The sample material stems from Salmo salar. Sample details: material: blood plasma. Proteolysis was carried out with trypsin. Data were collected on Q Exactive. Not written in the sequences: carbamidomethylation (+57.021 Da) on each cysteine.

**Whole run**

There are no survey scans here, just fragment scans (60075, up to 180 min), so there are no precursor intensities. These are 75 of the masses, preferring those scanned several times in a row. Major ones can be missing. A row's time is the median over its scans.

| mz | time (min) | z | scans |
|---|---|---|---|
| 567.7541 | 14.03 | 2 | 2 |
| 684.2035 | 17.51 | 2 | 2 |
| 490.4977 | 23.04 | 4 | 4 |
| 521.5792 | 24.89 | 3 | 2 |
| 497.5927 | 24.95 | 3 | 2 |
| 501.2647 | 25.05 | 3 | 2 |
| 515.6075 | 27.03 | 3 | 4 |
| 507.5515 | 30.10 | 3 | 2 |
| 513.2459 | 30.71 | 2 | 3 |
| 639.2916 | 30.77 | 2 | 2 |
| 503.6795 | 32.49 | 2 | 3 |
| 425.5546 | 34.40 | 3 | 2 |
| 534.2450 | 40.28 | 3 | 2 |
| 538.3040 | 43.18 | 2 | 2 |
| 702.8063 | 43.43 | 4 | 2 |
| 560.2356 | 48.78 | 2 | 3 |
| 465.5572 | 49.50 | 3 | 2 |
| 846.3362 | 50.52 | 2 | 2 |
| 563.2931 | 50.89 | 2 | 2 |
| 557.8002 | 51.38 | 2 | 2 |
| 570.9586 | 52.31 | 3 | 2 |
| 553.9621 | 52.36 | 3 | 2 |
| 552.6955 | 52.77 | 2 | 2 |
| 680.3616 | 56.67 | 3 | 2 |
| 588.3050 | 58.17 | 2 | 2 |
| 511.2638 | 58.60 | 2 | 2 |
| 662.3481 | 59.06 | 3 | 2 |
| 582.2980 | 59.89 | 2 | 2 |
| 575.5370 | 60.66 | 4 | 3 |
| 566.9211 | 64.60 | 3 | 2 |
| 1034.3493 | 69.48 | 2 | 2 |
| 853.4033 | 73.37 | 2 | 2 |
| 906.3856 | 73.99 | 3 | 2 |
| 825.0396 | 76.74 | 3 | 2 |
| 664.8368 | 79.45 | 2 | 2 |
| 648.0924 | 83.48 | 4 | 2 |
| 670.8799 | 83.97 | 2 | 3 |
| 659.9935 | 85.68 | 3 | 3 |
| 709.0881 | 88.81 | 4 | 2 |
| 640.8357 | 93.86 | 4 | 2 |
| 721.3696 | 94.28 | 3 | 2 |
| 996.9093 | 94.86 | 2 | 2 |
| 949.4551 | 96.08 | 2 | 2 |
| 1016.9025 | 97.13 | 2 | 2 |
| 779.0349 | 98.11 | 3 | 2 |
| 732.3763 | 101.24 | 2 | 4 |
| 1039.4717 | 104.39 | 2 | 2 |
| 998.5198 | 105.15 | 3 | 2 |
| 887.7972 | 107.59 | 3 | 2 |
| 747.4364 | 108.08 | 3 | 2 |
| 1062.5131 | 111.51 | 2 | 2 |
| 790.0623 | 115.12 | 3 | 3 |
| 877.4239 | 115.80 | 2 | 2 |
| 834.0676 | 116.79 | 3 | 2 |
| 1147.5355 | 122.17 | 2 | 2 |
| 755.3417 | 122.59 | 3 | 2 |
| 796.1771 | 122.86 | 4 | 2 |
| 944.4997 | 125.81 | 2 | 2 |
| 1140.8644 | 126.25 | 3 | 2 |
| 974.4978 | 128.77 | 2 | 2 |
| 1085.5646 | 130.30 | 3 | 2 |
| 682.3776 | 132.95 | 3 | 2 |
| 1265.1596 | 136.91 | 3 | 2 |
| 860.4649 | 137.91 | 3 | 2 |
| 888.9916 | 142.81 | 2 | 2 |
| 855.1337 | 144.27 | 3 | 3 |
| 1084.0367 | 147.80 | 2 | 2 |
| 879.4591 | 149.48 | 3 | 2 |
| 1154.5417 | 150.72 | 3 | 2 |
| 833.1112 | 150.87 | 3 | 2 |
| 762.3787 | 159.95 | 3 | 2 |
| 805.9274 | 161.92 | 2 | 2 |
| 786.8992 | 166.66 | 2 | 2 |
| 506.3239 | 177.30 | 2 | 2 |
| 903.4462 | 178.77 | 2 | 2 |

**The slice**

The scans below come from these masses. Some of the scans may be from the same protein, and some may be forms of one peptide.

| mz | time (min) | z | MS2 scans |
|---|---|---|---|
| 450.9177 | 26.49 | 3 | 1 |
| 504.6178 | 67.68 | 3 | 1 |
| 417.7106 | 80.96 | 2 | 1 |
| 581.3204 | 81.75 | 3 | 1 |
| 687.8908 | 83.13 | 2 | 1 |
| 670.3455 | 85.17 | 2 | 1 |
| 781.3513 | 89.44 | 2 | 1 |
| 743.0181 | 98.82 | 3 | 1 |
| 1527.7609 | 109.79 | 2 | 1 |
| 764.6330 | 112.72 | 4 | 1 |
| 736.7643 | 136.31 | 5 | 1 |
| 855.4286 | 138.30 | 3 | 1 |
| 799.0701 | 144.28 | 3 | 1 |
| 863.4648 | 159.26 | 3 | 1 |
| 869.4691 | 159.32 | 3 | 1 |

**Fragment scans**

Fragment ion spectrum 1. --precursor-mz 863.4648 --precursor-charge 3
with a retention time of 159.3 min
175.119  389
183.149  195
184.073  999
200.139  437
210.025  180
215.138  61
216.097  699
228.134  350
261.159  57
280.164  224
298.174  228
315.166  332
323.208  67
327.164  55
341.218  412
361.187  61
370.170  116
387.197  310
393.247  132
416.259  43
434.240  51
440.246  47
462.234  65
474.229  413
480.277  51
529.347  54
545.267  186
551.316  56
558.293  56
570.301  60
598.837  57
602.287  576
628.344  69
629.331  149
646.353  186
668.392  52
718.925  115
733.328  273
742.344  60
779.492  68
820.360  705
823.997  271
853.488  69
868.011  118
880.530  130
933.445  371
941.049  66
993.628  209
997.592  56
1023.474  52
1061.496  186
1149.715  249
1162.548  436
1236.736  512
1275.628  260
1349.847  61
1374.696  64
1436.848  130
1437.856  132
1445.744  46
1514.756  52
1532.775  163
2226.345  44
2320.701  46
Assigned peaks: y1 at 175.119, internal LT at 215.138, b2 at 216.097, internal FL at 261.159, internal PIS-18 at 280.164, internal PIS at 298.174, b3 at 315.166, internal NVF at 361.187, y3-17 at 370.170, y3 at 387.197, a4 at 434.240, b4 at 462.234, y4 at 474.229, y5 at 545.267, b5-17 at 558.293, y6 at 602.287, b6-18 at 628.344, b6-17 at 629.331, b6 at 646.353, y7 at 733.328, y8 at 820.360, y9 at 933.445, y10 at 1061.496, y11 at 1162.548, y12 at 1275.628, y13 at 1374.696, y14 at 1445.744, y15-18 at 1514.756, y15 at 1532.775
Assignment: TNVFLAPISISAVLTQLSMGASPDR
How sure: very high

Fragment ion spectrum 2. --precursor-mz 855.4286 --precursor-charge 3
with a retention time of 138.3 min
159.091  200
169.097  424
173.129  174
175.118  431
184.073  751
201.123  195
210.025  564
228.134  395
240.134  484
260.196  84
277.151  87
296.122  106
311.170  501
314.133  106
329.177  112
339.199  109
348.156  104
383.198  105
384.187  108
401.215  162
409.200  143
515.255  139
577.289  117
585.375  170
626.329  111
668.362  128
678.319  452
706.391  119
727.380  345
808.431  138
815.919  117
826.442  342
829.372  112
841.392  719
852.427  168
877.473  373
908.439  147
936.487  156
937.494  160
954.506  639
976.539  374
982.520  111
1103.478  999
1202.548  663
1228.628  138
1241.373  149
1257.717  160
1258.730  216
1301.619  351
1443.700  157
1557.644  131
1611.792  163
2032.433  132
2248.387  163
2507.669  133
Assigned peaks: y1 at 175.118, internal PAA at 240.134, internal PAAA at 311.170, y3-18 at 383.198, y3-17 at 384.187, y3 at 401.215, b4 at 409.200, y4 at 515.255, y5 at 678.319, y6 at 841.392, y8 at 1103.478, y9 at 1202.548, y10 at 1301.619, y12 at 1443.700, y14 at 1611.792
Assignment: [Gln->pyro-Glu]-QISPM[Oxidation]GLVQPAAAVVFDYYNPER
How sure: high

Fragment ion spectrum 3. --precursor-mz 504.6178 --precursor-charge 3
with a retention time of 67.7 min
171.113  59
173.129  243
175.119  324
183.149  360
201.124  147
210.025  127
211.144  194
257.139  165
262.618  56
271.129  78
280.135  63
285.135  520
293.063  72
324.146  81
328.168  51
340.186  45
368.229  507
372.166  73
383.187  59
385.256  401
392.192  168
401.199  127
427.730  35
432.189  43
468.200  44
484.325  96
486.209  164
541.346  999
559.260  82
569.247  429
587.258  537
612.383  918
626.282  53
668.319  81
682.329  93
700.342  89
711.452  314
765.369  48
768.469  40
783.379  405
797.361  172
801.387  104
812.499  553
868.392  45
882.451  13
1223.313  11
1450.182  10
Assigned peaks: internal VA at 171.113, internal TV-28 at 173.129, y1 at 175.119, internal PI-28 at 183.149, internal TV at 201.124, internal PI at 211.144, a2 at 257.139, b2 at 285.135, y3-17 at 368.229, b3 at 372.166, y3 at 385.256, b7-18^2+ at 392.192, b7^2+ at 401.199, b4-18 at 468.200, y4 at 484.325, b4 at 486.209, y5 at 541.346, a5 at 559.260, b5-18 at 569.247, b5 at 587.258, y6 at 612.383, b6-18 at 682.329, b6 at 700.342, y7 at 711.452, b7-18 at 783.379, b7 at 801.387, y8 at 812.499, b8-18 at 882.451
Assignment: HFSNTITVAGVPIR
How sure: very high

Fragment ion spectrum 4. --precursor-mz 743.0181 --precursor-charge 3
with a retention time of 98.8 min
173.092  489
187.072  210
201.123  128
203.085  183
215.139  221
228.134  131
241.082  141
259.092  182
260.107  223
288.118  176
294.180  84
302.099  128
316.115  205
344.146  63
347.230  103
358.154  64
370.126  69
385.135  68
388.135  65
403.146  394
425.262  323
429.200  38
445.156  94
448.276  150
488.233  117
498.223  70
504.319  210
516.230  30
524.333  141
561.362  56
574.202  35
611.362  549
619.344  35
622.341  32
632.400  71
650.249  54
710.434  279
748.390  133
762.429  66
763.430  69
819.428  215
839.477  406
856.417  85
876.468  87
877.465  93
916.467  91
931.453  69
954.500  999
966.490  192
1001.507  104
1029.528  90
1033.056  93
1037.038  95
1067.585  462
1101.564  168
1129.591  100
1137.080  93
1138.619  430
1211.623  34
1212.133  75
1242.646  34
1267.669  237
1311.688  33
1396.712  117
Assigned peaks: b2 at 173.092, internal AD at 187.072, internal EE-18 at 241.082, internal EE at 259.092, b3 at 288.118, internal ADD at 302.099, internal GEE at 316.115, internal DDI at 344.146, internal EEE-18 at 370.126, b4-18 at 385.135, internal EEE at 388.135, b4 at 403.146, y3 at 425.262, internal IGEE at 429.200, internal GEEE at 445.156, a5 at 488.233, b5-18 at 498.223, b5 at 516.230, y4 at 524.333, y5 at 611.362, y6 at 710.434, y7 at 839.477, y15^2+ at 856.417, y8 at 954.500, y9 at 1067.585, y10 at 1138.619, y11 at 1267.669, y12 at 1396.712
Assignment: TADDIGEEEEAIDEVSVHLR
How sure: very high

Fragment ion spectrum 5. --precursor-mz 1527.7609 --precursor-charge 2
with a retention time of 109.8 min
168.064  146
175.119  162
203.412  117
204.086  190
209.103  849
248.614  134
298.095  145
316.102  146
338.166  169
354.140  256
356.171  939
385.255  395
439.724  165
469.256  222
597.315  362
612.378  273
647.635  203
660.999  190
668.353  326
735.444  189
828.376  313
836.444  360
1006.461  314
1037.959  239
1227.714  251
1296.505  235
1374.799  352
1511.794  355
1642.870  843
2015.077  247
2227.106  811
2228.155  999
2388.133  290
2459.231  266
Compared with scan 3, this peptide measures about 1542.68 Da heavier. The peaks in common include that scan's y1, y3 and y6.
Assigned peaks: y1 at 175.119, b2 at 209.103, b3-18 at 338.166, b3 at 356.171, y3 at 385.255, b4 at 469.256, b5 at 597.315, y6 at 612.378, b6 at 668.353, b7 at 828.376, y12 at 1227.714, y15 at 1642.870, y18 at 2015.077, y20 at 2227.106
Assignment: AHFLQACPDCLVMHFSNTITVAGVPIR
How sure: very high

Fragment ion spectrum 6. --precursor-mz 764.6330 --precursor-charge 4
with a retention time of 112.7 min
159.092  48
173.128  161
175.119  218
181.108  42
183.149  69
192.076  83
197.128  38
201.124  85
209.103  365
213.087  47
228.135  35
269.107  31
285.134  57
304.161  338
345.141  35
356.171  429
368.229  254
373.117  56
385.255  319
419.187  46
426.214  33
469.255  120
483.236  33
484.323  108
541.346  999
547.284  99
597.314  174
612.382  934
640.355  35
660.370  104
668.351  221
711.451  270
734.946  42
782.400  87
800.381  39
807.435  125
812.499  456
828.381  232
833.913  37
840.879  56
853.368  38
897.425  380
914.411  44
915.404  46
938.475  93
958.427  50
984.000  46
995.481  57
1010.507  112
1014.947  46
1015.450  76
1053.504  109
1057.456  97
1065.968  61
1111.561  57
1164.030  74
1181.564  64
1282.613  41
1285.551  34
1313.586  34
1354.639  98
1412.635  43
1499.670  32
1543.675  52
Assigned peaks: internal TV-28 at 173.128, y1 at 175.119, a2 at 181.108, internal VP at 197.128, internal TV at 201.124, b2 at 209.103, internal PD at 213.087, internal VAG at 228.135, internal MH at 269.107, internal HF at 285.134, b3 at 356.171, y3-17 at 368.229, internal CPD at 373.117, y3 at 385.255, b4 at 469.255, y4 at 484.323, y5 at 541.346, b5 at 597.314, y6 at 612.382, a6 at 640.355, b6 at 668.351, y7 at 711.451, y8 at 812.499, b7 at 828.381, b14^2+ at 840.879, b15^2+ at 914.411, b17^2+ at 1014.947, b17^2+ iso1 at 1015.450, b20-17^2+ at 1164.030, b11 at 1313.586, b12 at 1412.635, b13 at 1543.675
Assignment: AHFLQACPDCLVMHFSNTITVAGVPIR as its M+1 isotope
How sure: moderate
Close rivals: AHFLQACPDCLVMHFSN[Deamidated]TITVAGVPIR (very low)
The extra dalton could be deamidation or an isotope peak.

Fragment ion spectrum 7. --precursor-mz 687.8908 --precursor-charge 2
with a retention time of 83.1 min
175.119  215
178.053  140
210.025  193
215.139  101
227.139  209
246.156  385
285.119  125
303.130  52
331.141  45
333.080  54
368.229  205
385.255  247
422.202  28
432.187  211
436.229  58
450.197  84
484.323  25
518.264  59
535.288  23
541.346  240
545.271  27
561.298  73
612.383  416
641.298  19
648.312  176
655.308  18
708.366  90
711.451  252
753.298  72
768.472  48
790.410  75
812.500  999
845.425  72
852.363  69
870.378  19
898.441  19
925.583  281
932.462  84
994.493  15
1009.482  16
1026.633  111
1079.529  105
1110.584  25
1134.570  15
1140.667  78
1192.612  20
Compared with scan 3, the neutral mass is about 137.06 Da lighter. Shared peaks include scan 3's y1, y3, y4, y5, y6, y7 and y8. Shifted by that mass: scan 3's b5 to 450.197 (b4 here).
Assigned peaks: y1 at 175.119, internal TI at 215.139, internal SNT-18 at 285.119, internal SNT at 303.130, b3-18 at 331.141, y3-17 at 368.229, y3 at 385.255, a4 at 422.202, b4-18 at 432.187, b4 at 450.197, y4 at 484.323, y5 at 541.346, b5-18 at 545.271, y6 at 612.383, y7 at 711.451, y8 at 812.500, y9 at 925.583, y10 at 1026.633, y11 at 1140.667
Assignment: FSNTITVAGVPIR
How sure: very high

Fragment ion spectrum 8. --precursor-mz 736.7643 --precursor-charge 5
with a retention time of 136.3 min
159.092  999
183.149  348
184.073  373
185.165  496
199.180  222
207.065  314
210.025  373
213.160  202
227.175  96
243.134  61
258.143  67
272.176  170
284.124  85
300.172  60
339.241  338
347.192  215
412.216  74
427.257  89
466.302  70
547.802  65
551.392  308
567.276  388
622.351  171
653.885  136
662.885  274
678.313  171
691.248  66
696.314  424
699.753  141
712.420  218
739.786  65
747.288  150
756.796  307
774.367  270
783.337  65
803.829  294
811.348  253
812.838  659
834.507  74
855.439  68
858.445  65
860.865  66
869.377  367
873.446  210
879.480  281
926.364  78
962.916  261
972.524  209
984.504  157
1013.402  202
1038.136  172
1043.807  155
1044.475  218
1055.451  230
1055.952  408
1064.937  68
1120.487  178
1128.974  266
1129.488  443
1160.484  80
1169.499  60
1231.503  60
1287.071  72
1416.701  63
Assigned peaks: immonium W at 159.092, a2 at 185.165, internal IL-28 at 199.180, b2 at 213.160, internal IL at 227.175, y2-18 at 258.143, internal WI-28 at 272.176, internal PAD at 284.124, internal WI at 300.172, internal KPL at 339.241, y3 at 347.192, internal PADK at 412.216, b5 at 551.392, y5 at 567.276, internal PLPADK at 622.351, b12-18^2+ at 653.885, b12^2+ at 662.885, y6-18 at 678.313, y6 at 696.314, y12^2+ at 699.753, b13^2+ at 712.420, y13-18^2+ at 747.288, y14-18^2+ at 803.829, y7 at 811.348, y14^2+ at 812.838, b8 at 834.507, y15-17^2+ at 860.865, y15^2+ at 869.377, y8 at 926.364, y9 at 1013.402, y27^3+ at 1043.807, y18^2+ at 1055.451, y18^2+ iso1 at 1055.952, y11 at 1231.503
Assignment: LVKPLPADKFNTVFGEWILIEAFSDDEGYAEK plus a calcium ion in place of two protons (+37.947 Da), site not determined
How sure: high

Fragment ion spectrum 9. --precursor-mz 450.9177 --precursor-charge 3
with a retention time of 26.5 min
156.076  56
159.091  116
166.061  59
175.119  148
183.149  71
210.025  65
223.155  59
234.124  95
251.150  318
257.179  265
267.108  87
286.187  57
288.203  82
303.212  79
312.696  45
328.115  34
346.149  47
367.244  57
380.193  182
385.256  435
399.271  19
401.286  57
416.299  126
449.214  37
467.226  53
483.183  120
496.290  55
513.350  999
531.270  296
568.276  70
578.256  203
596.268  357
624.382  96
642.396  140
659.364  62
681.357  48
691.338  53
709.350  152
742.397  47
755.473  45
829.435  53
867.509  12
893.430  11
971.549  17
Assigned peaks: a2 at 223.155, b2 at 251.150, y4^2+ at 257.179, internal HE at 267.108, y2-17 at 286.187, y2 at 303.212, y5-18^2+ at 312.696, internal PIR at 367.244, b3 at 380.193, y3-17 at 399.271, y3 at 416.299, b4-18 at 449.214, b4 at 467.226, internal HESE at 483.183, internal EPIR at 496.290, y4 at 513.350, a5 at 568.276, b5-18 at 578.256, b5 at 596.268, y5-18 at 624.382, y5 at 642.396, a6 at 681.357, b6-18 at 691.338, b6 at 709.350, y6 at 755.473, y8 at 971.549
Assignment: LHESELEPIRK
How sure: very high

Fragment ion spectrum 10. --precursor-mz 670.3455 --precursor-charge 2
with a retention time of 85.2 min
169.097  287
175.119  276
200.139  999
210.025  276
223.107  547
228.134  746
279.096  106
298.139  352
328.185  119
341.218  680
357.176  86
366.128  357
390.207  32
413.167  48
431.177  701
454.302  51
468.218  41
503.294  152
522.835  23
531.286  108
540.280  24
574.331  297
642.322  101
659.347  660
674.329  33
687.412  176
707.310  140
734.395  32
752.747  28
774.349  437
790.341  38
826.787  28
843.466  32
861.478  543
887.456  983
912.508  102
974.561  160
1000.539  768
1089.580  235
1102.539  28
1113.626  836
Assigned peaks: y1 at 175.119, a2 at 223.107, b3 at 366.128, y3 at 390.207, y4 at 503.294, y5 at 574.331, y6 at 687.412, y8-18 at 843.466, y8 at 861.478, y9 at 974.561, y10 at 1089.580
Assignment: SYDLSSLALNTR
How sure: very high

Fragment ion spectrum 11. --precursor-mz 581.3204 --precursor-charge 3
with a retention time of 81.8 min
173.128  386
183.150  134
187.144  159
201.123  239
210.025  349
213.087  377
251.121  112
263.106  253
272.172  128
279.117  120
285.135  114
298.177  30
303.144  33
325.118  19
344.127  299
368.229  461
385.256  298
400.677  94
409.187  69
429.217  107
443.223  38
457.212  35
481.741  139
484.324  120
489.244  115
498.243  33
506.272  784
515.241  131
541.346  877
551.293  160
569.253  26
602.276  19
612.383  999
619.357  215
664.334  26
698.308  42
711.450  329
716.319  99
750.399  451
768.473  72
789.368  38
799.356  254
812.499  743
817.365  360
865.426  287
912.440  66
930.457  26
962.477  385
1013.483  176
Compared with scan 3, this peptide measures about 230.11 Da heavier. Recurring here: that scan's y3, y4, y5, y6, y7 and y8. Shifted by that mass: that scan's b2 to 515.241 (b4 here), b3 to 602.276 (b5 here), b4 to 716.319 (b6 here), b5 to 817.365 (b7 here), b6 to 930.457 (b8 here).
Assigned peaks: internal TV-28 at 173.128, internal TV at 201.123, internal HF at 285.135, y3-17 at 368.229, y3 at 385.256, b7-17^2+ at 400.677, b7^2+ at 409.187, b8-17^2+ at 457.212, y4 at 484.324, b4 at 515.241, y5 at 541.346, b5 at 602.276, y6 at 612.383, b6-18 at 698.308, y7 at 711.450, b6 at 716.319, a7 at 789.368, b7-18 at 799.356, y8 at 812.499, b7 at 817.365, b8-18 at 912.440, b8 at 930.457, b9-18 at 1013.483
Assignment: VMHFSNTITVAGVPIR
How sure: very high

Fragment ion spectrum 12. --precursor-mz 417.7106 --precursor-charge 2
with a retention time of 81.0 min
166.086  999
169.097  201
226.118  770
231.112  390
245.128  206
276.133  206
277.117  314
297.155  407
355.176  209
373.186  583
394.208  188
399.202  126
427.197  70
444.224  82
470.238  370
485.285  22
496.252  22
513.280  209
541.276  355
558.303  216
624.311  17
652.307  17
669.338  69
Assigned peaks: y1 at 166.086, internal PA at 169.097, internal PQ at 226.118, b2 at 245.128, y2-18 at 276.133, y2-17 at 277.117, internal QPA at 297.155, b3-18 at 355.176, b3 at 373.186, internal PQPA at 394.208, y4-18 at 444.224, b4 at 470.238, a5 at 513.280, b5 at 541.276, b6-17 at 652.307, b6 at 669.338
Assignment: FPQPAQF
How sure: very high

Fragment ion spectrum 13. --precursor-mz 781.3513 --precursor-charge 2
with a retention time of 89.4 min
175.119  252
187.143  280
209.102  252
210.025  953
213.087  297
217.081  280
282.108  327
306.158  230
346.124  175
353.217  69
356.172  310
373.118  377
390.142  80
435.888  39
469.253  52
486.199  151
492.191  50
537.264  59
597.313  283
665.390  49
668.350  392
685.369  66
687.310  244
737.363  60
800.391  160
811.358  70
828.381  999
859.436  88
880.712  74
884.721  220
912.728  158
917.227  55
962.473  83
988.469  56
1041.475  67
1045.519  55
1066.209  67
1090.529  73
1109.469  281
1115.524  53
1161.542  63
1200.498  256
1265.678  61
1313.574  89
Compared with scan 5, the neutral mass is about 1492.82 Da lighter. The peaks in common include scan 5's b2, b3, b4, b5, b6 and b7.
Assigned peaks: b2 at 209.102, b3 at 356.172, internal CPD at 373.118, b4 at 469.253, internal PDCL at 486.199, b5 at 597.313, b6 at 668.350, a7 at 800.391, b7-17 at 811.358, b7 at 828.381, b10 at 1200.498, b11 at 1313.574
Assignment: AHFLQACPDCLVM
How sure: very high

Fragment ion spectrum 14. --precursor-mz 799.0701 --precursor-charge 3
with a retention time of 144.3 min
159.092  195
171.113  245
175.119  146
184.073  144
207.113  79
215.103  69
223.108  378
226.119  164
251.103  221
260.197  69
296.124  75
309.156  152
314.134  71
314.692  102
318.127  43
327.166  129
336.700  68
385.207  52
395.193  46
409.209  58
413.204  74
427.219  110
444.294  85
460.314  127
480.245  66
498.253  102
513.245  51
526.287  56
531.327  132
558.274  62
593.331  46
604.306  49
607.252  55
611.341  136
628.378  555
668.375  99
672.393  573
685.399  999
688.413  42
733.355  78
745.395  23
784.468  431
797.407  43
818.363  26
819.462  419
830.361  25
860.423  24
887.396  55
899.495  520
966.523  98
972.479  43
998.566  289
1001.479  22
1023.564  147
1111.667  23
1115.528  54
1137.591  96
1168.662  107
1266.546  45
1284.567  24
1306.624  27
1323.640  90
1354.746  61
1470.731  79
Assigned peaks: immonium W at 159.092, internal GI at 171.113, y1 at 175.119, internal VD at 215.103, a2 at 223.108, internal PQ at 226.119, b2 at 251.103, internal PQT-18 at 309.156, y6^2+ at 314.692, internal WM at 318.127, internal PQT at 327.166, internal GIVD at 385.207, y4 at 444.294, internal PQTW at 513.245, y5 at 531.327, y6 at 628.378, y7-17 at 668.375, y7 at 685.399, y8 at 784.468, internal PQTWMW at 830.361, y9 at 899.495, y10 at 998.566, y12 at 1168.662, b10-18 at 1266.546, y13 at 1354.746
Assignment: SYFPQTWMWGIVDVGPSGLVR
How sure: very high

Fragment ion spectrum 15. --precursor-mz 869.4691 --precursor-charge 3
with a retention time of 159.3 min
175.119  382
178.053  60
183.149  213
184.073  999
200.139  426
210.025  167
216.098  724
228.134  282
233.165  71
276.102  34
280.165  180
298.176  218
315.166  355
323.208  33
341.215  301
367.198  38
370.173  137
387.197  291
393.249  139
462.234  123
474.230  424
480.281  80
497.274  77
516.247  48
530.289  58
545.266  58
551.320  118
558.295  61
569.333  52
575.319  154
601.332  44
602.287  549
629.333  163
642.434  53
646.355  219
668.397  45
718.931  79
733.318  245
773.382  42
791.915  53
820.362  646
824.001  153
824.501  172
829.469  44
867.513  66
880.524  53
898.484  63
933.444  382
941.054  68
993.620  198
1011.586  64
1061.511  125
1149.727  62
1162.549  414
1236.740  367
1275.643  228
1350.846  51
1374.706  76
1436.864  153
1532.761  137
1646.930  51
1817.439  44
Assigned peaks: y1 at 175.119, b2 at 216.098, internal SMG at 276.102, internal LAP[Oxidation] at 298.176, b3 at 315.166, y3-17 at 370.173, y3 at 387.197, b4 at 462.234, y4 at 474.230, y5 at 545.266, b5-17 at 558.295, b5 at 575.319, y6 at 602.287, b6-17 at 629.333, b6 at 646.355, y8 at 820.362, y9 at 933.444, y10 at 1061.511, y11 at 1162.549, y12 at 1275.643, y13 at 1374.706, y15 at 1532.761
Assignment: TNVFLAP[Oxidation]ISISAVLTQLSMGASPDR as its M+2 isotope
How sure: very high

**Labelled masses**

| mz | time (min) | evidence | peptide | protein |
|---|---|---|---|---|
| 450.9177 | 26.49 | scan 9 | LHESELEPIRK | Saxitoxin and tetrodotoxin-binding protein 1 (A0A1S3SU51) |
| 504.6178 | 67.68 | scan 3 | HFSNTITVAGVPIR | Saxitoxin and tetrodotoxin-binding protein 1 (A0A1S3SU51) |
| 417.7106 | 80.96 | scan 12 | FPQPAQF | Saxitoxin and tetrodotoxin-binding protein 1 (A0A1S3SU51) |
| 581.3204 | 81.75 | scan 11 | VMHFSNTITVAGVPIR | Saxitoxin and tetrodotoxin-binding protein 1 (A0A1S3SU51) |
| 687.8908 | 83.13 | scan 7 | FSNTITVAGVPIR | Saxitoxin and tetrodotoxin-binding protein 1 (A0A1S3SU51) |
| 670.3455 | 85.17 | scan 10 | SYDLSSLALNTR | Cation-independent mannose-6-phosphate receptor isoform X1 (A0A1S3M9P5) |
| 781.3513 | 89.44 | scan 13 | AHFLQACPDCLVM | Saxitoxin and tetrodotoxin-binding protein 1 (A0A1S3SU51) |
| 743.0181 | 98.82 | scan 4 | TADDIGEEEEAIDEVSVHLR | Complement C4 (A0A1S3T028) |
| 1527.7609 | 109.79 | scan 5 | AHFLQACPDCLVMHFSNTITVAGVPIR | Saxitoxin and tetrodotoxin-binding protein 1 (A0A1S3SU51) |
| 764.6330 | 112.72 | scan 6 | AHFLQACPDCLVMHFSNTITVAGVPIR as its M+1 isotope (uncertain) | Saxitoxin and tetrodotoxin-binding protein 1 (A0A1S3SU51) |
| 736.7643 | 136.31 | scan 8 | LVKPLPADKFNTVFGEWILIEAFSDDEGYAEK with a calcium ion in place of two protons (+37.947 Da) (unlocalised) | Saxitoxin and tetrodotoxin-binding protein 1 (A0A1S3SU51) |
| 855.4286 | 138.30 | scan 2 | [Gln->pyro-Glu]-QISPM[Oxidation]GLVQPAAAVVFDYYNPER | Complement C4 (A0A1S3T028) |
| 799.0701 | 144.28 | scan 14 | SYFPQTWMWGIVDVGPSGLVR | Complement C4 (A0A1S3T028) |
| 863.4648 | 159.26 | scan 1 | TNVFLAPISISAVLTQLSMGASPDR | Pigment epithelium-derived factor (A0A1S3RKU6) |
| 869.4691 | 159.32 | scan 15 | TNVFLAP[Oxidation]ISISAVLTQLSMGASPDR as its M+2 isotope | Pigment epithelium-derived factor (A0A1S3RKU6) |

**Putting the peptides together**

- Scans 2, 4 and 14: 3 peptides of Complement C4 (LOC106612870, A0A1S3T028). These scans cover residues 752-792 and 1516-1538 of its 1719 residues.
- Scans 3, 5, 6, 7, 8, 9, 11, 12 and 13: 8 peptides of Saxitoxin and tetrodotoxin-binding protein 1 (LOC106611802, A0A1S3SU51). These scans cover residues 37-68, 126-152, 166-176 and 183-189 of its 207 residues.